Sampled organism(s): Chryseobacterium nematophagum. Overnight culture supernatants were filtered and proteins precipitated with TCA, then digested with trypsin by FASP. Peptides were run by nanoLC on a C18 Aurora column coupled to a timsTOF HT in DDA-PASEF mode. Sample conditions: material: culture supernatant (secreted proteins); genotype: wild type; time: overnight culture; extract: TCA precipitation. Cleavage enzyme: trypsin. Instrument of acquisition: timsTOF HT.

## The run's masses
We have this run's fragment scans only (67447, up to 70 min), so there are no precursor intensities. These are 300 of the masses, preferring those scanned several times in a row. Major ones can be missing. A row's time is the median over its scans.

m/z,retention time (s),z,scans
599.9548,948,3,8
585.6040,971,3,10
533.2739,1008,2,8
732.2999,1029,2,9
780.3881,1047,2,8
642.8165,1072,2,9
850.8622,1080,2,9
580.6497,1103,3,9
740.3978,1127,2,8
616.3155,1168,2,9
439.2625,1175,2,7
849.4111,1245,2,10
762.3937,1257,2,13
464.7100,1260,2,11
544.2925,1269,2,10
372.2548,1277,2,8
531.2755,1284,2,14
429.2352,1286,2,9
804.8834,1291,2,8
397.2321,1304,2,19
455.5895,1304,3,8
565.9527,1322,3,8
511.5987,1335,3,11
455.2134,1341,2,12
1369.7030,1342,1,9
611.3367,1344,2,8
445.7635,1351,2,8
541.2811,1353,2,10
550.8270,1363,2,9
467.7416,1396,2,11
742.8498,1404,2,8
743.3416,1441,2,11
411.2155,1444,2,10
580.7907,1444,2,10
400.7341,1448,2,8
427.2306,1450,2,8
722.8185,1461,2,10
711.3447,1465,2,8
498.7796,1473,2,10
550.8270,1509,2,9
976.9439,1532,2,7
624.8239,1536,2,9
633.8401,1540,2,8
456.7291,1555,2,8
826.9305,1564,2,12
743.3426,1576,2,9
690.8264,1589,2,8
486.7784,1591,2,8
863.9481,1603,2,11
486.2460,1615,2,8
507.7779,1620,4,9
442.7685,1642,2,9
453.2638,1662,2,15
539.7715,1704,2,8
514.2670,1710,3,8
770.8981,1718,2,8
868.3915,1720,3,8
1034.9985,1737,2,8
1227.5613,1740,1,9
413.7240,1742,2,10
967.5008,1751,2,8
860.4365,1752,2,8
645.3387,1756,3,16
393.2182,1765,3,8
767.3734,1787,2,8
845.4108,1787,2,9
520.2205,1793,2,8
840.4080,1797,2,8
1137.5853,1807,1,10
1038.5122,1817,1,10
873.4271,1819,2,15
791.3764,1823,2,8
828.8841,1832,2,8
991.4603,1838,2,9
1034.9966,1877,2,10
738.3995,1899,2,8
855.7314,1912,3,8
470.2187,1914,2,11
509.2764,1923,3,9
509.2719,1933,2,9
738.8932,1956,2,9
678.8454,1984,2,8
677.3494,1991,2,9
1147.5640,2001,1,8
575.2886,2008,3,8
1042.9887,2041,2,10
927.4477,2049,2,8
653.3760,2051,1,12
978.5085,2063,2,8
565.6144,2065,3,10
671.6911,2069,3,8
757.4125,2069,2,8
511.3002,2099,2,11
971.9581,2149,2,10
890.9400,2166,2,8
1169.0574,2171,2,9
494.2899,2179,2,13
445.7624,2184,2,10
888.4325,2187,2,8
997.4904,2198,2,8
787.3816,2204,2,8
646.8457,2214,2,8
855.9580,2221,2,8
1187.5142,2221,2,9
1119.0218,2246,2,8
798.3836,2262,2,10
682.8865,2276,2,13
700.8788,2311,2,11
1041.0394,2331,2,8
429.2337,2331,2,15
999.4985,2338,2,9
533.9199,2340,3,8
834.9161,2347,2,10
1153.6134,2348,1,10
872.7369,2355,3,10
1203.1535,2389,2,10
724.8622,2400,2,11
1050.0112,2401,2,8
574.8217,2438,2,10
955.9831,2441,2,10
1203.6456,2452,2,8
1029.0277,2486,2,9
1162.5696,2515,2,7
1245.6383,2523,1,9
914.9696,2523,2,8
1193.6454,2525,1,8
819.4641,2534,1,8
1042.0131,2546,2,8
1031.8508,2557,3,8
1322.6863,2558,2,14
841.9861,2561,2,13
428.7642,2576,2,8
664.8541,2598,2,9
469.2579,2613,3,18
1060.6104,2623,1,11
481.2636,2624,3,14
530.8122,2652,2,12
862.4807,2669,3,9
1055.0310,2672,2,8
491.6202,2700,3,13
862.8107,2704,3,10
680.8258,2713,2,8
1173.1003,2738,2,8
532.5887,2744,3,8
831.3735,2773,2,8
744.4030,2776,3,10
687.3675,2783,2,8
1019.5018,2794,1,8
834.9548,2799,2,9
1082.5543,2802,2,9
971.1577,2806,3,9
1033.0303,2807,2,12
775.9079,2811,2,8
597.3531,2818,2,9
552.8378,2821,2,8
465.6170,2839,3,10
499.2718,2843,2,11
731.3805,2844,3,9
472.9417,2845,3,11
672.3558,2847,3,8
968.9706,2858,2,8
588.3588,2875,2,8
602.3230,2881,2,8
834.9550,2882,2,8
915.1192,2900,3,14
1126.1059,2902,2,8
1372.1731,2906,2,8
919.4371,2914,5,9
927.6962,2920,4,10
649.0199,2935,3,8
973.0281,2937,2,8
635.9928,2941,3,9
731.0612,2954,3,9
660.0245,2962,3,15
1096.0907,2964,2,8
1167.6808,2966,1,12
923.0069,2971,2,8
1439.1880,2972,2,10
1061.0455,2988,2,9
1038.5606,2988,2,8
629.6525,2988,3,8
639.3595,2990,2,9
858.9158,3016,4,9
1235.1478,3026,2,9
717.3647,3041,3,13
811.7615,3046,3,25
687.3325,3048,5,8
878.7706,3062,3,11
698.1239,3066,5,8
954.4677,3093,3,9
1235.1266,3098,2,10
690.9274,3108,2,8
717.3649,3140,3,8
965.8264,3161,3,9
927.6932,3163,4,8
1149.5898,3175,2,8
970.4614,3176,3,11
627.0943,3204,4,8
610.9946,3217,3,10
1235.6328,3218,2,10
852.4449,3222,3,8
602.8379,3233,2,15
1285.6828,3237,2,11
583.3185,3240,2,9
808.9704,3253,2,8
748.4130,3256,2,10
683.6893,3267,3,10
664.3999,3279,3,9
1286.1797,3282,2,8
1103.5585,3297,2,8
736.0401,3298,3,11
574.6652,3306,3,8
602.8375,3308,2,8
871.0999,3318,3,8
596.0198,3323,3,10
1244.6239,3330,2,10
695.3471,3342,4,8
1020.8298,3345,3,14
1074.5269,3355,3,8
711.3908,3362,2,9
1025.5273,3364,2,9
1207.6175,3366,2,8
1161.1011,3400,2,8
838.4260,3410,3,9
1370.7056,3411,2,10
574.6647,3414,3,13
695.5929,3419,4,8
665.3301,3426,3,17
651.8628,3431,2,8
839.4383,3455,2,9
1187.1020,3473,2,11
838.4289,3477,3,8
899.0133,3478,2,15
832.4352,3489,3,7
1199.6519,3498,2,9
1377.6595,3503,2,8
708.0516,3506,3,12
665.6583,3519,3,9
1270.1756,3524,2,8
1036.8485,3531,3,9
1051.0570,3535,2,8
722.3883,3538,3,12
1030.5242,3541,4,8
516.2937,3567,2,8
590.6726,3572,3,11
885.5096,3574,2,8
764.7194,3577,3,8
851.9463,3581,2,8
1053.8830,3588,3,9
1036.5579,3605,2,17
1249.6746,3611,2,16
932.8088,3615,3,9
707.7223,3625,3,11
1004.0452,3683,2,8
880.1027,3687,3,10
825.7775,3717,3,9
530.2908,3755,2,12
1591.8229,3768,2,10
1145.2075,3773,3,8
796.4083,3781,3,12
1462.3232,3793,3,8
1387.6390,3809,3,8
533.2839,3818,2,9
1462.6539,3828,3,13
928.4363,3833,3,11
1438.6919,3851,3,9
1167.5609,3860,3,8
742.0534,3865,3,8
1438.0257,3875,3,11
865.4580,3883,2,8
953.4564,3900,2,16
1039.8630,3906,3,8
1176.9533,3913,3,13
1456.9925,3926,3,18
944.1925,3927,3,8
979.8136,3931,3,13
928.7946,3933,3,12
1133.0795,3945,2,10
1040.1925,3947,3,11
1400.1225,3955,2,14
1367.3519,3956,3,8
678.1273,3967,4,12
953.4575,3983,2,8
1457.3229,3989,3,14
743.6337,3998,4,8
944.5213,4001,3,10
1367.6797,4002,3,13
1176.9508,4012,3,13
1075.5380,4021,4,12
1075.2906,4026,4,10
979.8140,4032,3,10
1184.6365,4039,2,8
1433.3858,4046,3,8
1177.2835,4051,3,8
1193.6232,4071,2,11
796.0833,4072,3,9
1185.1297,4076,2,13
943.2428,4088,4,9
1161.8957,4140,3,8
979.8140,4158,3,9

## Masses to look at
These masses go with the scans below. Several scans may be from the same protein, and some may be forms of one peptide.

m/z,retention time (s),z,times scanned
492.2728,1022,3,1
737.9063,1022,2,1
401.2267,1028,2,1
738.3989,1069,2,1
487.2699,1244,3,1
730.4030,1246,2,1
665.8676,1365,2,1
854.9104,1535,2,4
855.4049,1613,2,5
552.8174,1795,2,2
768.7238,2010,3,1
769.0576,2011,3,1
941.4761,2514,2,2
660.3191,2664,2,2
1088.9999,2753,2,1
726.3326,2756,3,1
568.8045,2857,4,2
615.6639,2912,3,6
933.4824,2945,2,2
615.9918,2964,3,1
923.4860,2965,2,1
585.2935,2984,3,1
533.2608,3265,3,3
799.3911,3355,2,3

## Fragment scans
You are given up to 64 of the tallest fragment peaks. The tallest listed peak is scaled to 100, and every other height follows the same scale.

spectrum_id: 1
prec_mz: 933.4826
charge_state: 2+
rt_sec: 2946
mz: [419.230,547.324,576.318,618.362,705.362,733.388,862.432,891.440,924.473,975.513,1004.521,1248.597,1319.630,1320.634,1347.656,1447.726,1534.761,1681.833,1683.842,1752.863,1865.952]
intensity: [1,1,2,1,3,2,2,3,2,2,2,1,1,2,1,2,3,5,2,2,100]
Peak annotations:
m/z 576.318: y5
m/z 705.362: y6 +E
m/z 891.440: y7 +W
m/z 1004.521: y8 +L
m/z 1248.597: y10 +DE
m/z 1319.630: y11 +A
m/z 1447.726: y12 +K
m/z 1534.761: y13 +S
m/z 1681.833: y14 +F
m/z 1752.863: y15 +A
m/z 419.230: b4
m/z 547.324: b5 +K
m/z 618.362: b6 +A
m/z 733.388: b7 +D
m/z 862.432: b8 +E
m/z 975.513: b9 +L
m/z 1347.656: b12 +WEG
m/z 924.473: parent-H2O^2+
m/z 1865.952: parent
m/z 1320.634: y11 13C
Shortlist:
#1 LAFSKADELWEGMQIK (0.99)
Protein: Uncharacterized protein (D1632_12735, A0A3M7L8Y0)

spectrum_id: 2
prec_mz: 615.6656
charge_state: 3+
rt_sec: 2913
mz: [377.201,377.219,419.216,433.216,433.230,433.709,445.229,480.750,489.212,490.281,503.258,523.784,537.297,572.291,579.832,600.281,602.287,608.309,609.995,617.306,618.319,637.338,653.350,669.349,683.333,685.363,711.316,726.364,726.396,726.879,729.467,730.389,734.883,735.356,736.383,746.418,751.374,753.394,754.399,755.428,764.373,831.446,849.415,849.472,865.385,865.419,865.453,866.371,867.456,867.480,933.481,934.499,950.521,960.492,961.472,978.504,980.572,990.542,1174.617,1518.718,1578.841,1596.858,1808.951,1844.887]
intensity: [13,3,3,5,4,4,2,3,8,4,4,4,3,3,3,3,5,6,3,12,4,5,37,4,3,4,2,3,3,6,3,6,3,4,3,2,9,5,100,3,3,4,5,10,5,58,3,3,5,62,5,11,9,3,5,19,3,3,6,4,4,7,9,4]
Peak annotations:
m/z 377.201: y3 +TEK
m/z 490.281: y4 +L
m/z 653.350: y5 +Y
m/z 754.399: y6 +T
m/z 867.480: y7 +L
m/z 980.572: y8 +I
m/z 1596.858: y14
m/z 849.472: y15^2+ +T
m/z 377.219: b3 +FTK
m/z 637.338: b5 +PY
m/z 751.374: b7 +GG
m/z 865.419: b8 +N
m/z 433.216: b8^2+
m/z 978.504: b9 +I
m/z 734.883: b13^2+
m/z 736.383: y6-H2O
m/z 726.364: y13-NH3^2+
m/z 1578.841: y14-H2O
m/z 960.492: b9-H2O
m/z 961.472: b9-NH3
m/z 480.750: b9-H2O^2+
m/z 537.297: b10-H2O^2+
m/z 1174.617: b11-H2O
m/z 669.349: b12-H2O^2+
m/z 726.396: b13-NH3^2+
m/z 609.995: parent-NH3^3+
m/z 489.212: int. PYGGN
Shortlist:
#1 FTKPYGGNILTYLTEK (0.99)
Protein: Uncharacterized protein (D1632_12735, A0A3M7L8Y0)

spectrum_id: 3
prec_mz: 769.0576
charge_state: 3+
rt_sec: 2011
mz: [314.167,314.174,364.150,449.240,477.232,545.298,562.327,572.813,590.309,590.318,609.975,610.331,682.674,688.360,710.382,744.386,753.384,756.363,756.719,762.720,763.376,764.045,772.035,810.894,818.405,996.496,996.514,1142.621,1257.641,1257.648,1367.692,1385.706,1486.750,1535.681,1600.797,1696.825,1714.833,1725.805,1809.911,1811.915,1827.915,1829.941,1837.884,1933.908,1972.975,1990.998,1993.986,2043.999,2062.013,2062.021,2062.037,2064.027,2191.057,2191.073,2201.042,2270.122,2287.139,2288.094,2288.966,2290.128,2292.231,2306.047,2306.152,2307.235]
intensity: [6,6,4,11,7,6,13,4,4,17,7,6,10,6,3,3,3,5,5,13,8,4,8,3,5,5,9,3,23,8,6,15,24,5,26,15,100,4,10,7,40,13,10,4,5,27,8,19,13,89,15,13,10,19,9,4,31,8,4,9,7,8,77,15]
Peak annotations:
m/z 1142.621: y11
m/z 1257.641: y12 +N[Deamidated]
m/z 1385.706: y13 +Q
m/z 1486.750: y14 +T
m/z 1600.797: y15 +N
m/z 1714.833: y16 +N
m/z 1827.915: y17 +I
m/z 1990.998: y18 +Y
m/z 2062.021: y19 +A
m/z 2191.057: y20 +E
m/z 314.174: b3 +LEA
m/z 477.232: b4 +Y
m/z 590.318: b5 +I
m/z 818.405: b7 +NN
m/z 1933.908: b18
m/z 1367.692: y13-H2O
m/z 1696.825: y16-H2O
m/z 1809.911: y17-H2O
m/z 1972.975: y18-H2O
m/z 2043.999: y19-H2O
m/z 449.240: a4
m/z 562.327: a5
m/z 762.720: parent-H2O^3+
m/z 364.150: int. EAY
Shortlist:
#1 LEAYINNTQN[Deamidated]GGSAEKLEPVR at M+1 (0.80)
Protein: Uncharacterized protein (D1632_12735, A0A3M7L8Y0), if the peptide is right

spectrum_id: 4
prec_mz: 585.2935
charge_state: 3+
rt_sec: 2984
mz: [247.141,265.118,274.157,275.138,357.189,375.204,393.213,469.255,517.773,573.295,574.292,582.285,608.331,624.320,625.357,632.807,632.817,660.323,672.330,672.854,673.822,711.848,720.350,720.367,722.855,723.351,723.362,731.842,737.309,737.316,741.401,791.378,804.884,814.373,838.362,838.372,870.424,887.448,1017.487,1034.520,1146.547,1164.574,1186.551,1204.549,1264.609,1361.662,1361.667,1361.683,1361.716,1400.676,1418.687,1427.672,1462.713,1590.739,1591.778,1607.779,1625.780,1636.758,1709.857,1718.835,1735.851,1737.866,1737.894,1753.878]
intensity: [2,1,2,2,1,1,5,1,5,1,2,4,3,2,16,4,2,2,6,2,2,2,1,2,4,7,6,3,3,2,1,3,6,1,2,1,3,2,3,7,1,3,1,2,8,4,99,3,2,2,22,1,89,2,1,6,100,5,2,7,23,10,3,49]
Peak annotations:
m/z 625.357: y4
m/z 887.448: y6 +FD
m/z 1034.520: y7 +F
m/z 582.285: y8^2+ +E
m/z 1264.609: y9 +T
m/z 632.807: y9^2+
m/z 1361.662: y10 +P
m/z 1462.713: y11 +T
m/z 1625.780: y12 +Y
m/z 393.213: b3 +KYT
m/z 720.350: b6 +PTE
m/z 608.331: y4-NH3
m/z 723.362: y5-NH3
m/z 870.424: y6-NH3
m/z 1017.487: y7-NH3
m/z 1146.547: y8-NH3
m/z 672.330: y10-H2O^2+
m/z 722.855: y11-H2O^2+
m/z 723.351: y11-NH3^2+
m/z 1607.779: y12-H2O
m/z 804.884: y12-NH3^2+
m/z 274.157: b2-H2O
m/z 275.138: b2-NH3
m/z 375.204: b3-H2O
m/z 574.292: b5-NH3
m/z 1753.878: parent
m/z 265.118: int. YT
m/z 737.316: int. PTEFFD
Shortlist:
#1 KYTPTEFFDFFRR (0.99)
Protein: Uncharacterized protein (D1632_12735, A0A3M7L8Y0)

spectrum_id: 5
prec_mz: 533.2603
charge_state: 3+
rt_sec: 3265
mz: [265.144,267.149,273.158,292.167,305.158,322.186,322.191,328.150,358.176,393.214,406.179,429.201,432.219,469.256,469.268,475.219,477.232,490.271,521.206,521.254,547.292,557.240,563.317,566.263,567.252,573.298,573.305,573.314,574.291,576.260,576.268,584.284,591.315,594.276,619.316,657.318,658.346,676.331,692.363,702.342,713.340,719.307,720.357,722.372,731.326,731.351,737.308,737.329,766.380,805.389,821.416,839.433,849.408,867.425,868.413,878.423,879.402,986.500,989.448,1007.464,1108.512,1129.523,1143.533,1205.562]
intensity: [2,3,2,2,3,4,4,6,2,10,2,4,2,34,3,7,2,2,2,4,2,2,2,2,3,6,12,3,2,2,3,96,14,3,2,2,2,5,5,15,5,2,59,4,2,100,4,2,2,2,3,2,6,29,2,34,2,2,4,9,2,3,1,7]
Against scan 4, this peptide measures about 156.10 Da lighter. The peaks in common include that scan's b3 and b6. Shifted by that mass: scan 4's y4 to 469.256 (y3 here), y6 to 731.351 (y5 here), y7 to 878.423 (y6 here), y9 to 1108.512 (y8 here), y10 to 1205.562 (y9 here).
Peak annotations:
m/z 322.186: y2 +FR
m/z 469.256: y3 +F
m/z 584.284: y4 +D
m/z 731.351: y5 +F
m/z 878.423: y6 +F
m/z 1007.464: y7 +E
m/z 1108.512: y8 +T
m/z 1205.562: y9 +P
m/z 292.167: b2 +KY
m/z 393.214: b3 +T
m/z 490.271: b4 +P
m/z 591.315: b5 +T
m/z 720.357: b6 +E
m/z 867.425: b7 +F
m/z 1129.523: b9 +FD
m/z 305.158: y2-NH3
m/z 567.252: y4-NH3
m/z 713.340: y5-H2O
m/z 989.448: y7-H2O
m/z 594.276: y9-H2O^2+
m/z 573.305: b5-H2O
m/z 574.291: b5-NH3
m/z 702.342: b6-H2O
m/z 849.408: b7-H2O
m/z 563.317: a5
m/z 692.363: a6
m/z 839.433: a7
m/z 328.150: int. PTE
m/z 429.201: int. TPTE
m/z 475.219: int. PTEF
m/z 557.240: int. FFDF
Shortlist:
#1 KYTPTEFFDFFR (0.99)
Protein: Uncharacterized protein (D1632_12735, A0A3M7L8Y0)

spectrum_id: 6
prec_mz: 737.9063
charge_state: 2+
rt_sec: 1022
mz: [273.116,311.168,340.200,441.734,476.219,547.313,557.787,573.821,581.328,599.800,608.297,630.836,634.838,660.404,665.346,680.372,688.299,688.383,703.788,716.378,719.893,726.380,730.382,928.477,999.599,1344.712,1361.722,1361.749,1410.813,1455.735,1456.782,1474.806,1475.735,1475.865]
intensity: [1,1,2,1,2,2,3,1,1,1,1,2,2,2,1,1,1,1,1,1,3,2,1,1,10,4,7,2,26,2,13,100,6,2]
Peak annotations:
m/z 547.313: y5
m/z 660.404: y6 +L
m/z 999.599: y9 +PNK
m/z 573.821: y10^2+ +M[Oxidation]
m/z 630.836: y11^2+ +N
m/z 1361.722: y12 +T
m/z 476.219: b4
m/z 928.477: b8
m/z 1344.712: y12-NH3
m/z 311.168: b3-H2O
m/z 1474.806: parent
Shortlist:
#1 ITNM[Oxidation]PNKLGTNKK (0.99)
Protein: Uncharacterized protein (D1632_12735, A0A3M7L8Y0)

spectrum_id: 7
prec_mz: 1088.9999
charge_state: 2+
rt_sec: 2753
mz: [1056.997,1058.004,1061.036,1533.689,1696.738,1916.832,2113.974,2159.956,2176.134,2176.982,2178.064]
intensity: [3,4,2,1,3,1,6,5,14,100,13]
Peak annotations:
m/z 1533.689: y12
m/z 1696.738: y13 +Y
m/z 1916.832: y15 +GY
m/z 1056.997: parent-CH4SO^2+
m/z 2176.982: parent
Shortlist:
#1 LFGYYTDHNGFM[Oxidation]YIYTR (0.60)
Protein: Uncharacterized protein (D1632_12735, A0A3M7L8Y0), if the peptide is right

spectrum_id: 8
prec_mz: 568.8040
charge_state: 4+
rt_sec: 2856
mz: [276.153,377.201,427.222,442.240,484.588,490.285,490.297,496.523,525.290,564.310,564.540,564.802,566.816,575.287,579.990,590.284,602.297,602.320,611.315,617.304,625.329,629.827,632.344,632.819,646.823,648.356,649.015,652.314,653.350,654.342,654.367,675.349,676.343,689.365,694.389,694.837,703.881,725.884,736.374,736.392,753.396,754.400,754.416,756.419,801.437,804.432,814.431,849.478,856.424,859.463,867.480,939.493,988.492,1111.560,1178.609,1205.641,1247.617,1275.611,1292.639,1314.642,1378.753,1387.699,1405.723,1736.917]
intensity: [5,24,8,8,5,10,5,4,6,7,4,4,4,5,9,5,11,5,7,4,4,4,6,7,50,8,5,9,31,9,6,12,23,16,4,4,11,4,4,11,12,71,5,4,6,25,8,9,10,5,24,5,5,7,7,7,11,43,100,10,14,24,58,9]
Relative to scan 2, this peptide measures about 427.21 Da heavier. Recurring here: scan 2's y3, y4, y5, y6 and y7. Shifted by that mass, divided by the ion's charge: that scan's b3 to 804.432 (b7 here), b7 to 1178.609 (b11 here), b8 to 1292.639 (b12 here), b8^2+ to 646.823 (b12^2+ here), b9 to 1405.723 (b13 here).
Peak annotations:
m/z 276.153: y2 +EK
m/z 377.201: y3 +T
m/z 490.285: y4 +L
m/z 653.350: y5 +Y
m/z 754.400: y6 +T
m/z 867.480: y7 +L
m/z 575.287: b5
m/z 676.343: b6 +T
m/z 804.432: b7 +K
m/z 1178.609: b11
m/z 1292.639: b12 +N
m/z 646.823: b12^2+
m/z 1405.723: b13 +I
m/z 736.392: y6-H2O
m/z 849.478: y7-H2O
m/z 725.884: y13-H2O^2+
m/z 442.240: b8-H2O^2+
m/z 1275.611: b12-NH3
m/z 1387.699: b13-H2O
m/z 801.437: b15-H2O^2+
m/z 939.493: b17-H2O^2+
m/z 564.310: parent-H2O^4+
m/z 564.540: parent-NH3^4+
m/z 602.297: int. PYGGNI
Shortlist:
#1 GVDRFTKPYGGNILTYLTEK (0.99)
Protein: Uncharacterized protein (D1632_12735, A0A3M7L8Y0)

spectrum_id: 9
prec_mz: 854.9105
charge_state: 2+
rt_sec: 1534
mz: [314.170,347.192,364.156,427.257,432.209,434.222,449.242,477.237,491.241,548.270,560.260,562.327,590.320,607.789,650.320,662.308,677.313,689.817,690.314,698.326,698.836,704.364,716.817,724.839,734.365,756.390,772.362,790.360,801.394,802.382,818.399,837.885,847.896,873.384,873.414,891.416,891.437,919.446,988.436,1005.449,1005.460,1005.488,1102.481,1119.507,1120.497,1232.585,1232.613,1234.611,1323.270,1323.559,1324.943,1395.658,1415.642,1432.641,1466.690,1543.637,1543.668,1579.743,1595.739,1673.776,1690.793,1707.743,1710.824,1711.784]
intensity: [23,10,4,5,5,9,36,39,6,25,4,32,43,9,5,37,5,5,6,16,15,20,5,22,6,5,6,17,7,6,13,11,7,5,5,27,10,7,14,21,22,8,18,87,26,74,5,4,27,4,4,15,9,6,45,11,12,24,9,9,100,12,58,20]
Peak annotations:
m/z 347.192: y3 +AEK
m/z 434.222: y4 +S
m/z 491.241: y5 +G
m/z 548.270: y6 +G
m/z 662.308: y7 +N
m/z 790.360: y8 +Q
m/z 891.416: y9 +T
m/z 1005.460: y10 +N
m/z 1119.507: y11 +N
m/z 560.260: y11^2+
m/z 1232.585: y12 +I
m/z 1395.658: y13 +Y
m/z 698.326: y13^2+
m/z 1466.690: y14 +A
m/z 1595.739: y15 +E
m/z 314.170: b3 +LEA
m/z 477.237: b4 +Y
m/z 590.320: b5 +I
m/z 704.364: b6 +N
m/z 818.399: b7 +N
m/z 919.446: b8 +T
m/z 772.362: y8-H2O
m/z 873.414: y9-H2O
m/z 988.436: y10-NH3
m/z 1102.481: y11-NH3
m/z 607.789: y12-H2O^2+
m/z 689.817: y13-NH3^2+
m/z 724.839: y14-H2O^2+
m/z 1415.642: b14-H2O
m/z 449.242: a4
m/z 562.327: a5
m/z 690.314: y13-NH3^2+ 13C
Shortlist:
#1 LEAYINNTQNGGSAEK (0.99)
Protein: Uncharacterized protein (D1632_12735, A0A3M7L8Y0)

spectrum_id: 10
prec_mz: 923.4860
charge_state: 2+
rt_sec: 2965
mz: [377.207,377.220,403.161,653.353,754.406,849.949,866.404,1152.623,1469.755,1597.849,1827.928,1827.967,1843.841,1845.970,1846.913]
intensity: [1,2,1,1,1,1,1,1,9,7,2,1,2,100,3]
Relative to scan 2, the neutral mass is about 0.98 Da heavier. Shared peaks include scan 2's b3, y3, y5 and y6. Moved by the same mass, divided by the ion's charge: scan 2's b8 to 866.404, y14 to 1597.849, y15^2+ to 849.949.
Peak annotations:
m/z 377.207: y3 +TEK
m/z 653.353: y5 +YL
m/z 754.406: y6 +T
m/z 1152.623: y10
m/z 1597.849: y14
m/z 849.949: y15^2+ +T
m/z 377.220: b3 +FTK
m/z 866.404: b8
m/z 1469.755: b13
m/z 1845.970: parent
Shortlist:
#1 FTKPYGGN[Deamidated]ILTYLTEK (0.95)
Protein: Uncharacterized protein (D1632_12735, A0A3M7L8Y0)

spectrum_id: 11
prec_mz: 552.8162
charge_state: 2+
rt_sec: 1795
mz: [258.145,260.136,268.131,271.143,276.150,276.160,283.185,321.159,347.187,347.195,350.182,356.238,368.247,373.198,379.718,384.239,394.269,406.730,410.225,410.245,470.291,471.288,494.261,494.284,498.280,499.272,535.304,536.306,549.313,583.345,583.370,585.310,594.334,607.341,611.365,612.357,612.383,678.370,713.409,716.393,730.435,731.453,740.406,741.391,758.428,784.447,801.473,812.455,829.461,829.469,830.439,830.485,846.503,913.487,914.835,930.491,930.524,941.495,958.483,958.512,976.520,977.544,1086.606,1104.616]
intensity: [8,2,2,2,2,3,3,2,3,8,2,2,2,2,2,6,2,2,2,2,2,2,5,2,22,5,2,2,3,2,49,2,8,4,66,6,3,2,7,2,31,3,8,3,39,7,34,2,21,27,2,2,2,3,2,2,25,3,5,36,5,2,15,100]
Peak annotations:
m/z 276.160: y2 +EK
m/z 347.195: y3 +A
m/z 494.261: y4 +F
m/z 607.341: y5 +L
m/z 384.239: b3 +RNI
m/z 498.280: b4 +N
m/z 611.365: b5 +L
m/z 758.428: b6 +F
m/z 379.718: b6^2+
m/z 829.469: b7 +A
m/z 958.512: b8 +E
m/z 258.145: y2-H2O
m/z 930.491: y8-H2O
m/z 594.334: b5-NH3
m/z 740.406: b6-H2O
m/z 741.391: b6-NH3
m/z 812.455: b7-NH3
m/z 406.730: b7-NH3^2+
m/z 941.495: b8-NH3
m/z 356.238: a3
m/z 583.370: a5
m/z 730.435: a6
m/z 801.473: a7
m/z 1104.616: parent
Shortlist:
#1 RNINLFAEK (0.99)
Protein: Uncharacterized protein (D1632_12735, A0A3M7L8Y0)

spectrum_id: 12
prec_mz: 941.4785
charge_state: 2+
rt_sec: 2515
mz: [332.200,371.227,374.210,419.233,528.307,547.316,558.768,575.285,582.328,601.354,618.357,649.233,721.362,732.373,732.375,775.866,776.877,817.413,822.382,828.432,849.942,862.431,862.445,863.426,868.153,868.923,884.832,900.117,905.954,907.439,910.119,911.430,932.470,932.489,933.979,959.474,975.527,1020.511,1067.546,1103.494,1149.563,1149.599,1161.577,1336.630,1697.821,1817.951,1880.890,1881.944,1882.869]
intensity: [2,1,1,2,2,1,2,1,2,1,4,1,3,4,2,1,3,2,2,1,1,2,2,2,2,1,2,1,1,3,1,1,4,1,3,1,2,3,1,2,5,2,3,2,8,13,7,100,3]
Relative to scan 1, the neutral mass is about 15.99 Da heavier. The peaks in common include that scan's b4, b5, b6, b8 and b9. Shifted by that mass: that scan's y6 to 721.362, y7 to 907.439, y8 to 1020.511, y14 to 1697.821.
Peak annotations:
m/z 721.362: y6
m/z 907.439: y7 +W
m/z 1020.511: y8 +L
m/z 1149.563: y9 +E
m/z 575.285: y9^2+
m/z 732.373: y12^2+ +KAD
m/z 775.866: y13^2+ +S
m/z 1697.821: y14 +F
m/z 332.200: b3 +LAF
m/z 419.233: b4 +S
m/z 547.316: b5 +K
m/z 618.357: b6 +A
m/z 862.431: b8 +DE
m/z 975.527: b9 +L
m/z 1161.577: b10 +W
m/z 371.227: y3-NH3
m/z 932.470: parent-H2O^2+
m/z 1881.944: parent
Shortlist:
#1 LAFSKADELWEGM[Oxidation]QIK (0.99)
Protein: Uncharacterized protein (D1632_12735, A0A3M7L8Y0)

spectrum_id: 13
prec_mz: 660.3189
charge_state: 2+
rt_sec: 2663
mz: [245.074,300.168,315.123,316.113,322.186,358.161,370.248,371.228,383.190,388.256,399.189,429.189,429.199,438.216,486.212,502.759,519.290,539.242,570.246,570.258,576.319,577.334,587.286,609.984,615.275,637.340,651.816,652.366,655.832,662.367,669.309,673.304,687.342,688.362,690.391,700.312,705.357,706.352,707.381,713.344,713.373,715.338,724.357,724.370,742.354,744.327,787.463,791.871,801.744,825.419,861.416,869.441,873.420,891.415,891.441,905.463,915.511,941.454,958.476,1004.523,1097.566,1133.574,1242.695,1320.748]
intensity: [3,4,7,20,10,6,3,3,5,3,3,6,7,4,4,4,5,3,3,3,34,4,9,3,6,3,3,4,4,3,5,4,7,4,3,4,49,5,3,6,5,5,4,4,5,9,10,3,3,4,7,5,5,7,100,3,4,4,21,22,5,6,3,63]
Relative to scan 1, the neutral mass is about 546.33 Da lighter. The peaks in common include scan 1's y5, y6, y7 and y8. Shifted by that mass: that scan's b8 to 316.113 (b3 here).
Peak annotations:
m/z 388.256: y3 +QIK
m/z 519.290: y4 +M
m/z 576.319: y5 +G
m/z 705.357: y6 +E
m/z 891.441: y7 +W
m/z 1004.523: y8 +L
m/z 502.759: y8^2+
m/z 1133.574: y9 +E
m/z 316.113: b3 +ADE
m/z 429.199: b4 +L
m/z 615.275: b5 +W
m/z 744.327: b6 +E
m/z 370.248: y3-H2O
m/z 371.228: y3-NH3
m/z 687.342: y6-H2O
m/z 873.420: y7-H2O
m/z 587.286: a5
m/z 651.816: parent-NH3^2+
m/z 300.168: int. LW
m/z 358.161: int. DEL
Shortlist:
#1 ADELWEGMQIK (0.99)
Protein: Uncharacterized protein (D1632_12735, A0A3M7L8Y0)

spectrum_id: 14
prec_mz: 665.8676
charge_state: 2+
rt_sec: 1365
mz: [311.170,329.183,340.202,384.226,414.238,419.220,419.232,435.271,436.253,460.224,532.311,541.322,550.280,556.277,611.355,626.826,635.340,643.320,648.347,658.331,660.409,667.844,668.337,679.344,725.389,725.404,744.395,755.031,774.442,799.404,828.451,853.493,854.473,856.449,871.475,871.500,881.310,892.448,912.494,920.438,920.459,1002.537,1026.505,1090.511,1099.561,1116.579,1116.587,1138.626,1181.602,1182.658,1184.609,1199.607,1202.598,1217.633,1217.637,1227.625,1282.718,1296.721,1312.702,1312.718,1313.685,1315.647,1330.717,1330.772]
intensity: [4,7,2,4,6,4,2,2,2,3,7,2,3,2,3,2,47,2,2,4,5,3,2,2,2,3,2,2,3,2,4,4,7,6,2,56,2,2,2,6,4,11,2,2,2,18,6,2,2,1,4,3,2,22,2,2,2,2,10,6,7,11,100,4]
Peak annotations:
m/z 419.220: y4
m/z 532.311: y5 +L
m/z 660.409: y6 +K
m/z 774.442: y7 +N
m/z 871.500: y8 +P
m/z 436.253: y8^2+
m/z 1002.537: y9 +M
m/z 1116.579: y10 +N
m/z 1217.633: y11 +T
m/z 329.183: b3 +ITN
m/z 460.224: b4 +M
m/z 799.404: b7 +PNK
m/z 912.494: b8 +L
m/z 1184.609: b11 +GTN
m/z 853.493: y8-H2O
m/z 854.473: y8-NH3
m/z 1099.561: y10-NH3
m/z 550.280: y10-NH3^2+
m/z 1199.607: y11-H2O
m/z 311.170: b3-H2O
m/z 1330.717: parent
m/z 611.355: int. PNKLGT
Shortlist:
#1 ITNMPNKLGTNK (0.99)
Protein: Uncharacterized protein (D1632_12735, A0A3M7L8Y0)

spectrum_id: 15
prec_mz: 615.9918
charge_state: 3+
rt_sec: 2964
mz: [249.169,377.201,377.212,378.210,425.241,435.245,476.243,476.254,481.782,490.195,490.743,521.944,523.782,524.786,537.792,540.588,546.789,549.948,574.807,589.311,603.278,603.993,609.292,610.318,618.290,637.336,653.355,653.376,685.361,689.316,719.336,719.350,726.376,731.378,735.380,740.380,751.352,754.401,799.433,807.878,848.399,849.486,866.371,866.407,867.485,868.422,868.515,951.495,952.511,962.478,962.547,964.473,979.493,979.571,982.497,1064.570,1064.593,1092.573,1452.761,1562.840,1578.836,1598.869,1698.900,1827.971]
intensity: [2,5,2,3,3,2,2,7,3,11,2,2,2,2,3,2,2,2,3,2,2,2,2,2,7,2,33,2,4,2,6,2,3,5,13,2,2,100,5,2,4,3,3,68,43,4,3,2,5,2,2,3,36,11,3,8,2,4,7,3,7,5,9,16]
The same neutral mass as scan 10, in a different charge state and at about the same time. Shared peaks include that scan's b8, y3, y5 and y6.
Peak annotations:
m/z 377.201: y3 +TEK
m/z 653.355: y5 +YL
m/z 754.401: y6 +T
m/z 867.485: y7 +L
m/z 799.433: y14^2+
m/z 1698.900: y15 +T
m/z 637.336: b5
m/z 866.407: b8 +GGN[Deamidated]
m/z 979.493: b9 +I
m/z 1092.573: b10 +L
m/z 546.789: b10^2+
m/z 735.380: b13^2+ +TYL
m/z 849.486: y7-H2O
m/z 425.241: y7-H2O^2+
m/z 962.547: y8-H2O
m/z 481.782: y8-H2O^2+
m/z 848.399: b8-H2O
m/z 537.792: b10-H2O^2+
m/z 1452.761: b13-NH3
m/z 726.376: b13-H2O^2+
m/z 951.495: a9
m/z 610.318: parent-NH3^3+
m/z 490.195: int. PYGGN[Deamidated]
m/z 603.278: int. PYGGN[Deamidated]I
Shortlist:
#1 FTKPYGGN[Deamidated]ILTYLTEK (0.95)
Protein: Uncharacterized protein (D1632_12735, A0A3M7L8Y0)

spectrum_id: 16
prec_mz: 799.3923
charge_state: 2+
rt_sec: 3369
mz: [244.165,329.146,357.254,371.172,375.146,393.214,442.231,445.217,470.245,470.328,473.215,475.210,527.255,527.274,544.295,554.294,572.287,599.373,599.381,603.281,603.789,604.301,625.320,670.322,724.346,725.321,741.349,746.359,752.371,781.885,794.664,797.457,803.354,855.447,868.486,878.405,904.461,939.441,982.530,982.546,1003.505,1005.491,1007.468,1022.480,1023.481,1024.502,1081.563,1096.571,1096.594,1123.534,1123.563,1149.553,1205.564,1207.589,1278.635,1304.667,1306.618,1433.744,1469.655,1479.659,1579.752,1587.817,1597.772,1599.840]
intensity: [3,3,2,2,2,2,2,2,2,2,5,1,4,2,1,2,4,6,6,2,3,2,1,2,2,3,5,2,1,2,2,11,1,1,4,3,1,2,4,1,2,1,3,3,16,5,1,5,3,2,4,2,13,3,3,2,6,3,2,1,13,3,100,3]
The same neutral mass as scan 5, at another charge, but 2 min later. Recurring here: that scan's b3, y6, y7 and y9.
Peak annotations:
m/z 878.405: y6
m/z 1007.468: y7 +E
m/z 1205.564: y9 +PT
m/z 603.281: y9^2+
m/z 1306.618: y10 +T
m/z 1469.655: y11 +Y
m/z 393.214: b3 +KYT
m/z 1597.772: parent
Shortlist:
#1 KYTPTEFFDFFR (0.90)
Protein: Uncharacterized protein (D1632_12735, A0A3M7L8Y0)

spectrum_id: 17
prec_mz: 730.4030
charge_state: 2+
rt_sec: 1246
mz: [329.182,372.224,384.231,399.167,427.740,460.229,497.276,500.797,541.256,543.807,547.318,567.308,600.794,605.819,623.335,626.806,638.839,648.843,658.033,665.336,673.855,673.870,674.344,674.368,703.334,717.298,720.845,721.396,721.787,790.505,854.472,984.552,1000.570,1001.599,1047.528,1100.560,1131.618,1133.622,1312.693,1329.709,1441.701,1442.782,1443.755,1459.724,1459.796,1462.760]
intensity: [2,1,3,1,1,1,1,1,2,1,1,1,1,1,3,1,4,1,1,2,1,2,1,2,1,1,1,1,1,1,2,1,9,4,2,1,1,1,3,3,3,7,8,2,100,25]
Compared with scan 14, this peptide measures about 129.07 Da heavier. Shared peaks include scan 14's b3 and b4. Moved by the same mass, divided by the ion's charge: scan 14's y8 to 1000.570 (y9 here), y8^2+ to 500.797 (y9^2+ here), y9 to 1131.618 (y10 here).
Peak annotations:
m/z 547.318: y5
m/z 1000.570: y9
m/z 500.797: y9^2+
m/z 1131.618: y10 +M
m/z 623.335: y11^2+ +N
m/z 673.855: y12^2+ +T
m/z 329.182: b3 +ITN
m/z 460.229: b4 +M
m/z 372.224: y3-NH3
m/z 1329.709: y12-NH3
m/z 665.336: y12-NH3^2+
m/z 648.843: b12-NH3^2+
m/z 721.396: parent-H2O^2+
m/z 1459.796: parent
Shortlist:
#1 ITNMPN[Deamidated]KLGTNKK (0.75)
Protein: Uncharacterized protein (D1632_12735, A0A3M7L8Y0), if the peptide is right

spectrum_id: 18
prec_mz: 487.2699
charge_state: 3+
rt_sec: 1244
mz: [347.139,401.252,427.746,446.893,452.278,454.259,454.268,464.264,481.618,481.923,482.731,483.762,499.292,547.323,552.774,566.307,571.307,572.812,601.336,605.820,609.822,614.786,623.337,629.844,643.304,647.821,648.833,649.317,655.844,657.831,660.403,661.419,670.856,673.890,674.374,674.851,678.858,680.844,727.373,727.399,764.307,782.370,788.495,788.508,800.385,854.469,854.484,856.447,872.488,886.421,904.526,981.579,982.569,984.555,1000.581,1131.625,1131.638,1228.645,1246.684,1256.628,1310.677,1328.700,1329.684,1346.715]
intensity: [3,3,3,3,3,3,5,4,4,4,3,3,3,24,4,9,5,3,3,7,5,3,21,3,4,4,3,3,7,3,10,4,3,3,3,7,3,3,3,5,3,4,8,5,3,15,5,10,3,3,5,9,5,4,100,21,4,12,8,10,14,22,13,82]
Against scan 6, the neutral mass is about 15.01 Da lighter. Recurring here: that scan's y5 and y6. Shifted by that mass, divided by the ion's charge: that scan's y10^2+ to 566.307, y11^2+ to 623.337, y12 to 1346.715.
Peak annotations:
m/z 547.323: y5
m/z 660.403: y6 +L
m/z 788.495: y7 +K
m/z 1000.581: y9 +PN[Deamidated]
m/z 1131.625: y10 +M
m/z 566.307: y10^2+
m/z 623.337: y11^2+ +N
m/z 1346.715: y12 +T
m/z 800.385: b7
m/z 982.569: y9-H2O
m/z 1228.645: y11-NH3
m/z 1328.700: y12-H2O
m/z 1329.684: y12-NH3
m/z 648.833: b12-NH3^2+
m/z 347.139: int. TNM
m/z 454.268: int. PN[Deamidated]KL
Shortlist:
#1 ITNMPN[Deamidated]KLGTNKK (0.98)
Protein: Uncharacterized protein (D1632_12735, A0A3M7L8Y0)

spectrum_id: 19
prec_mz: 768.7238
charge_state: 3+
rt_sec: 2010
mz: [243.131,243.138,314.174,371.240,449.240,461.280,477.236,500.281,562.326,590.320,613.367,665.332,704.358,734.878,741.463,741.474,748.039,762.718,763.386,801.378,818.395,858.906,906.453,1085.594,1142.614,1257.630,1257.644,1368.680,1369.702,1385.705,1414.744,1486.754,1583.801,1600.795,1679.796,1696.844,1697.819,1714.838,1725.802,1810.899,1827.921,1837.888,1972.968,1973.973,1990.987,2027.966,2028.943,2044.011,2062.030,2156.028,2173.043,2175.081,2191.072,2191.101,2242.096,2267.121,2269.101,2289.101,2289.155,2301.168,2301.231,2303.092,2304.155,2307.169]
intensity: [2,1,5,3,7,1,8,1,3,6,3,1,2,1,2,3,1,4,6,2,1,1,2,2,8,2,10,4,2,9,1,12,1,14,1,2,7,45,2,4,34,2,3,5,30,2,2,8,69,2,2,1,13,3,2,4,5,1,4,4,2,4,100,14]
Against scan 9, this peptide measures about 595.34 Da heavier. The peaks in common include scan 9's b3, b4, b5 and b6. Shifted by that mass: that scan's y7 to 1257.644 (y12 here), y8 to 1385.705 (y13 here), y9 to 1486.754 (y14 here), y10 to 1600.795 (y15 here), y11 to 1714.838 (y16 here).
Peak annotations:
m/z 371.240: y3 +PVR
m/z 500.281: y4 +E
m/z 613.367: y5 +L
m/z 741.463: y6 +K
m/z 1085.594: y10
m/z 1142.614: y11 +G
m/z 1257.644: y12 +N[Deamidated]
m/z 1385.705: y13 +Q
m/z 1486.754: y14 +T
m/z 1600.795: y15 +N
m/z 1714.838: y16 +N
m/z 1827.921: y17 +I
m/z 1990.987: y18 +Y
m/z 2062.030: y19 +A
m/z 2191.072: y20 +E
m/z 243.131: b2 +LE
m/z 314.174: b3 +A
m/z 477.236: b4 +Y
m/z 590.320: b5 +I
m/z 704.358: b6 +N
m/z 1368.680: y13-NH3
m/z 734.878: y14-H2O^2+
m/z 1697.819: y16-NH3
m/z 1810.899: y17-NH3
m/z 1972.968: y18-H2O
m/z 1973.973: y18-NH3
m/z 2044.011: y19-H2O
m/z 2173.043: y20-H2O
m/z 801.378: b7-NH3
m/z 449.240: a4
m/z 562.326: a5
m/z 762.718: parent-H2O^3+
m/z 2304.155: parent
Shortlist:
#1 LEAYINNTQN[Deamidated]GGSAEKLEPVR (0.98)
Protein: Uncharacterized protein (D1632_12735, A0A3M7L8Y0)

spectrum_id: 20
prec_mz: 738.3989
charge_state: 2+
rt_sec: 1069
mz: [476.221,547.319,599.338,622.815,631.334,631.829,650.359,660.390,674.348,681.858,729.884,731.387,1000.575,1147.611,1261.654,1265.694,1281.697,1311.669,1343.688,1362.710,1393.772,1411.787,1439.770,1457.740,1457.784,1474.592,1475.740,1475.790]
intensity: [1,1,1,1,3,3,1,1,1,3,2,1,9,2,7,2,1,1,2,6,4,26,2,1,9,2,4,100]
Against scan 6, this peptide measures about 0.99 Da heavier. Recurring here: scan 6's b4 and y5. Moved by the same mass, divided by the ion's charge: that scan's y9 to 1000.575, y11^2+ to 631.334, y12 to 1362.710.
Peak annotations:
m/z 547.319: y5
m/z 1000.575: y9
m/z 1147.611: y10 +M[Oxidation]
m/z 1261.654: y11 +N
m/z 631.334: y11^2+
m/z 1362.710: y12 +T
m/z 681.858: y12^2+
m/z 476.221: b4
m/z 599.338: y11-CH4SO^2+
m/z 622.815: y11-NH3^2+
m/z 1265.694: b12-CH4SO
m/z 1311.669: b12-H2O
m/z 729.884: parent-NH3^2+
m/z 1475.790: parent
Shortlist:
#1 ITNM[Oxidation]PN[Deamidated]KLGTNKK (0.80)
Protein: Uncharacterized protein (D1632_12735, A0A3M7L8Y0), if the peptide is right

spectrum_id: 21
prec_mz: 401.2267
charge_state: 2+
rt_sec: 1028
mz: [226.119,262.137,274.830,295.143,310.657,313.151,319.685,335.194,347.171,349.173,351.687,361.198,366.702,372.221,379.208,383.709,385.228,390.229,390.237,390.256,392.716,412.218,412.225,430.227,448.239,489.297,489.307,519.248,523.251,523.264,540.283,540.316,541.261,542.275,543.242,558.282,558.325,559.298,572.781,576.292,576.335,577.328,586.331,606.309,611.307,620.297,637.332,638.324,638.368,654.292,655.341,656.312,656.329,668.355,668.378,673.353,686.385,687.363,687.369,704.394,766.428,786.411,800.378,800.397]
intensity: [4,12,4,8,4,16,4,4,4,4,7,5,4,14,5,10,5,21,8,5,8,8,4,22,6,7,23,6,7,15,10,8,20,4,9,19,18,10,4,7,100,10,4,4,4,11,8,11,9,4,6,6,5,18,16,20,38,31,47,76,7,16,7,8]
Peak annotations:
m/z 262.137: y2 +DK
m/z 390.237: y3 +K
m/z 489.307: y4 +V
m/z 576.335: y5 +S
m/z 704.394: y6 +Q
m/z 226.119: b2 +PQ
m/z 313.151: b3 +S
m/z 412.218: b4 +V
m/z 540.316: b5 +K
m/z 655.341: b6 +D
m/z 372.221: y3-H2O
m/z 558.325: y5-H2O
m/z 686.385: y6-H2O
m/z 687.369: y6-NH3
m/z 295.143: b3-H2O
m/z 637.332: b6-H2O
m/z 638.324: b6-NH3
m/z 392.716: parent-NH3^2+
m/z 430.227: int. SVKD
Shortlist:
#1 PQSVKDK (0.99)
Protein: Uncharacterized protein (D1632_12735, A0A3M7L8Y0)

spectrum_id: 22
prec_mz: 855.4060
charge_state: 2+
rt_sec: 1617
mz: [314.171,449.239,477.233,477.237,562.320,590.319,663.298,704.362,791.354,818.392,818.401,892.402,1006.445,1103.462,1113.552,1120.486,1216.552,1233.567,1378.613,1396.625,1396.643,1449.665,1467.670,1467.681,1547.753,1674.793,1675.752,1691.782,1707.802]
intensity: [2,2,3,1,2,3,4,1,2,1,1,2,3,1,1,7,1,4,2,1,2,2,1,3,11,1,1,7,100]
Compared with scan 9, the neutral mass is about 0.99 Da heavier. Recurring here: scan 9's b3, b4, b5, b6 and b7. Shifted by that mass: scan 9's y7 to 663.298, y8 to 791.354, y9 to 892.402, y10 to 1006.445, y11 to 1120.486.
Peak annotations:
m/z 663.298: y7
m/z 791.354: y8 +Q
m/z 892.402: y9 +T
m/z 1006.445: y10 +N
m/z 1120.486: y11 +N
m/z 1233.567: y12 +I
m/z 1396.625: y13 +Y
m/z 1467.670: y14 +A
m/z 314.171: b3 +LEA
m/z 477.233: b4 +Y
m/z 590.319: b5 +I
m/z 704.362: b6 +N
m/z 818.401: b7 +N
m/z 1103.462: y11-NH3
m/z 1216.552: y12-NH3
m/z 1378.613: y13-H2O
m/z 1449.665: y14-H2O
m/z 449.239: a4
m/z 562.320: a5
Shortlist:
#1 LEAYINNTQN[Deamidated]GGSAEK (0.85)
Protein: Uncharacterized protein (D1632_12735, A0A3M7L8Y0)

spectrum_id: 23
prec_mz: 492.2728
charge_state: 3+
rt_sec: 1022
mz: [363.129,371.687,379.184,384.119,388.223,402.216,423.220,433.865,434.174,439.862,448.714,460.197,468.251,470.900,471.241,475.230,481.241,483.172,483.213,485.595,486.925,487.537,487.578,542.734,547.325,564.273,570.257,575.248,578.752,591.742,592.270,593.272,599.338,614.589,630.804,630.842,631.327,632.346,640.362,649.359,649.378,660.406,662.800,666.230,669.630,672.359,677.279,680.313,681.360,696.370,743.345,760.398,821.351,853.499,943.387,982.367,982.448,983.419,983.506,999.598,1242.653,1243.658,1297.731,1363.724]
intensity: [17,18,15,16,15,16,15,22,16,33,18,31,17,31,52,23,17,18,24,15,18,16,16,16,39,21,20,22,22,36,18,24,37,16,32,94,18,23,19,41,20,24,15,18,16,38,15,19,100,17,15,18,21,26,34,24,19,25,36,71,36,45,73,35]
Same neutral mass as scan 6, at another charge and at about the same time. The peaks in common include scan 6's y5, y6, y9 and y11^2+.
Peak annotations:
m/z 547.325: y5
m/z 660.406: y6 +L
m/z 999.598: y9 +PNK
m/z 630.842: y11^2+ +NM[Oxidation]
m/z 681.360: y12^2+ +T
m/z 1243.658: y11-NH3
m/z 1297.731: y12-CH4SO
m/z 672.359: y12-H2O^2+
Shortlist:
#1 ITNM[Oxidation]PNKLGTNKK (0.90)
Protein: Uncharacterized protein (D1632_12735, A0A3M7L8Y0)

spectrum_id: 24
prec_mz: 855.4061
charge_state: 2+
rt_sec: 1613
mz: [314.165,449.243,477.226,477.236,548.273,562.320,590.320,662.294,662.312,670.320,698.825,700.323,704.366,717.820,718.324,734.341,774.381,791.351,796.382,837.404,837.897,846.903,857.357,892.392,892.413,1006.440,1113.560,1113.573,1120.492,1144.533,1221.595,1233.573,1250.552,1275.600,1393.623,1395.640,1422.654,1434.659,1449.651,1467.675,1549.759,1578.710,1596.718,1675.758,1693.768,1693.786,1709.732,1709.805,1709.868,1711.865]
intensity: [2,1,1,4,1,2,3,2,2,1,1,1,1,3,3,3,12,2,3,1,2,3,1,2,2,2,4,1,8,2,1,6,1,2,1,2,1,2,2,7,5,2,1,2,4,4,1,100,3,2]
Same precursor as scan 22 and at about the same time. A modification may sit on another residue here, which would move the fragments between the two sites. Recurring here: that scan's b5, b6, y8, y9, y10, y11, y12 and y14.
Peak annotations:
m/z 548.273: y6
m/z 662.312: y7 +N
m/z 791.351: y8 +Q[Deamidated]
m/z 892.392: y9 +T
m/z 1006.440: y10 +N
m/z 1120.492: y11 +N
m/z 1233.573: y12 +I
m/z 698.825: y13^2+ +Y
m/z 1467.675: y14 +A
m/z 734.341: y14^2+
m/z 1596.718: y15 +E
m/z 314.165: b3 +LEA
m/z 477.236: b4 +Y
m/z 590.320: b5 +I
m/z 704.366: b6 +N
m/z 1434.659: b14
m/z 1449.651: y14-H2O
m/z 1578.710: y15-H2O
m/z 1144.533: b10-H2O
m/z 449.243: a4
m/z 846.903: parent-NH3^2+
m/z 1709.805: parent
Shortlist:
#1 LEAYINNTQ[Deamidated]NGGSAEK (0.80)
#2 LEAYINNTQN[Deamidated]GGSAEK (0.20)
The site of the modification is ambiguous.
Protein: Uncharacterized protein (D1632_12735, A0A3M7L8Y0)

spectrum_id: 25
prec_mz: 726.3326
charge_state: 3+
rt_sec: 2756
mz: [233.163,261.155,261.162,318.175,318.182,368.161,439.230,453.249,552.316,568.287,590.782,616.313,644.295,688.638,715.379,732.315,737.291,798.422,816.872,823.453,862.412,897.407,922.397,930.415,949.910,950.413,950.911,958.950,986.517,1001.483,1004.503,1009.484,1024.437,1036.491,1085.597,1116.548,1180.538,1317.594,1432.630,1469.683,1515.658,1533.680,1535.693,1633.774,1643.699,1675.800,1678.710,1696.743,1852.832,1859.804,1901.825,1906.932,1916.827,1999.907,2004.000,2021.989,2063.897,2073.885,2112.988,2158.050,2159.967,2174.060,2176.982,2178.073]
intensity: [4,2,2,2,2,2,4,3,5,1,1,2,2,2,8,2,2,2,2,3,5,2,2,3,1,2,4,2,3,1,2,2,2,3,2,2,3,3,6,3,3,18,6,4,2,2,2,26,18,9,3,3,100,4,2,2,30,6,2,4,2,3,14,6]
Peak annotations:
m/z 439.230: y3 +YTR
m/z 552.316: y4 +I
m/z 715.379: y5 +Y
m/z 862.412: y6 +M[Oxidation]
m/z 1009.484: y7 +F
m/z 1180.538: y9 +NG
m/z 590.782: y9^2+
m/z 1317.594: y10 +H
m/z 1432.630: y11 +D
m/z 1533.680: y12 +T
m/z 1696.743: y13 +Y
m/z 1859.804: y14 +Y
m/z 930.415: y14^2+
m/z 1916.827: y15 +G
m/z 2063.897: y16 +F
m/z 688.638: y16^3+
m/z 261.162: b2 +LF
m/z 318.182: b3 +G
m/z 1901.825: b15
m/z 1116.548: y9-CH4SO
m/z 1469.683: y12-CH4SO
m/z 1515.658: y12-H2O
m/z 1852.832: y15-CH4SO
m/z 949.910: y15-H2O^2+
m/z 950.413: y15-NH3^2+
m/z 1999.907: y16-CH4SO
m/z 233.163: a2
m/z 2176.982: parent
m/z 368.161: int. FGY
m/z 950.911: y15-NH3^2+ 13C
Shortlist:
#1 LFGYYTDHNGFM[Oxidation]YIYTR (0.99)
Protein: Uncharacterized protein (D1632_12735, A0A3M7L8Y0)

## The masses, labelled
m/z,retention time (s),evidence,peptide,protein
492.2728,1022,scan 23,ITNM[Oxidation]PNKLGTNKK,Uncharacterized protein (A0A3M7L8Y0)
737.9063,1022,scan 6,ITNM[Oxidation]PNKLGTNKK,Uncharacterized protein (A0A3M7L8Y0)
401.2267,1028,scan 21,PQSVKDK,Uncharacterized protein (A0A3M7L8Y0)
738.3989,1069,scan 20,ITNM[Oxidation]PN[Deamidated]KLGTNKK (uncertain),"Uncharacterized protein (A0A3M7L8Y0), if the peptide is right"
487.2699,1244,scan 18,ITNMPN[Deamidated]KLGTNKK,Uncharacterized protein (A0A3M7L8Y0)
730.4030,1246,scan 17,ITNMPN[Deamidated]KLGTNKK (uncertain),"Uncharacterized protein (A0A3M7L8Y0), if the peptide is right"
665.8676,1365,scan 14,ITNMPNKLGTNK,Uncharacterized protein (A0A3M7L8Y0)
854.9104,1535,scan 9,LEAYINNTQNGGSAEK,Uncharacterized protein (A0A3M7L8Y0)
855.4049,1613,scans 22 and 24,LEAYINNTQN[Deamidated]GGSAEK,Uncharacterized protein (A0A3M7L8Y0)
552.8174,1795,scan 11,RNINLFAEK,Uncharacterized protein (A0A3M7L8Y0)
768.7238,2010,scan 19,LEAYINNTQN[Deamidated]GGSAEKLEPVR,Uncharacterized protein (A0A3M7L8Y0)
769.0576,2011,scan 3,LEAYINNTQN[Deamidated]GGSAEKLEPVR at M+1 (uncertain),"Uncharacterized protein (A0A3M7L8Y0), if the peptide is right"
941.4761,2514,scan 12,LAFSKADELWEGM[Oxidation]QIK,Uncharacterized protein (A0A3M7L8Y0)
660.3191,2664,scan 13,ADELWEGMQIK,Uncharacterized protein (A0A3M7L8Y0)
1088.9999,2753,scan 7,LFGYYTDHNGFM[Oxidation]YIYTR (uncertain),"Uncharacterized protein (A0A3M7L8Y0), if the peptide is right"
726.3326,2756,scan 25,LFGYYTDHNGFM[Oxidation]YIYTR,Uncharacterized protein (A0A3M7L8Y0)
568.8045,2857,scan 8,GVDRFTKPYGGNILTYLTEK,Uncharacterized protein (A0A3M7L8Y0)
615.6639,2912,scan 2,FTKPYGGNILTYLTEK,Uncharacterized protein (A0A3M7L8Y0)
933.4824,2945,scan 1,LAFSKADELWEGMQIK,Uncharacterized protein (A0A3M7L8Y0)
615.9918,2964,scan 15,FTKPYGGN[Deamidated]ILTYLTEK,Uncharacterized protein (A0A3M7L8Y0)
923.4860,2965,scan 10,FTKPYGGN[Deamidated]ILTYLTEK,Uncharacterized protein (A0A3M7L8Y0)
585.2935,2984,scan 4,KYTPTEFFDFFRR,Uncharacterized protein (A0A3M7L8Y0)
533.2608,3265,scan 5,KYTPTEFFDFFR,Uncharacterized protein (A0A3M7L8Y0)
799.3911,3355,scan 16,KYTPTEFFDFFR,Uncharacterized protein (A0A3M7L8Y0)

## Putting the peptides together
- Scans 1, 2, 4, 5, 6, 8, 9, 10, 11, 12, 13, 14, 15, 16, 18, 19, 21, 22, 23, 24 and 25: 13 peptides of Uncharacterized protein (D1632_12735, A0A3M7L8Y0). These scans cover residues 393-399, 436-468 and 538-611 of its 635 residues. Scans 3, 7, 17 and 20 may belong here too.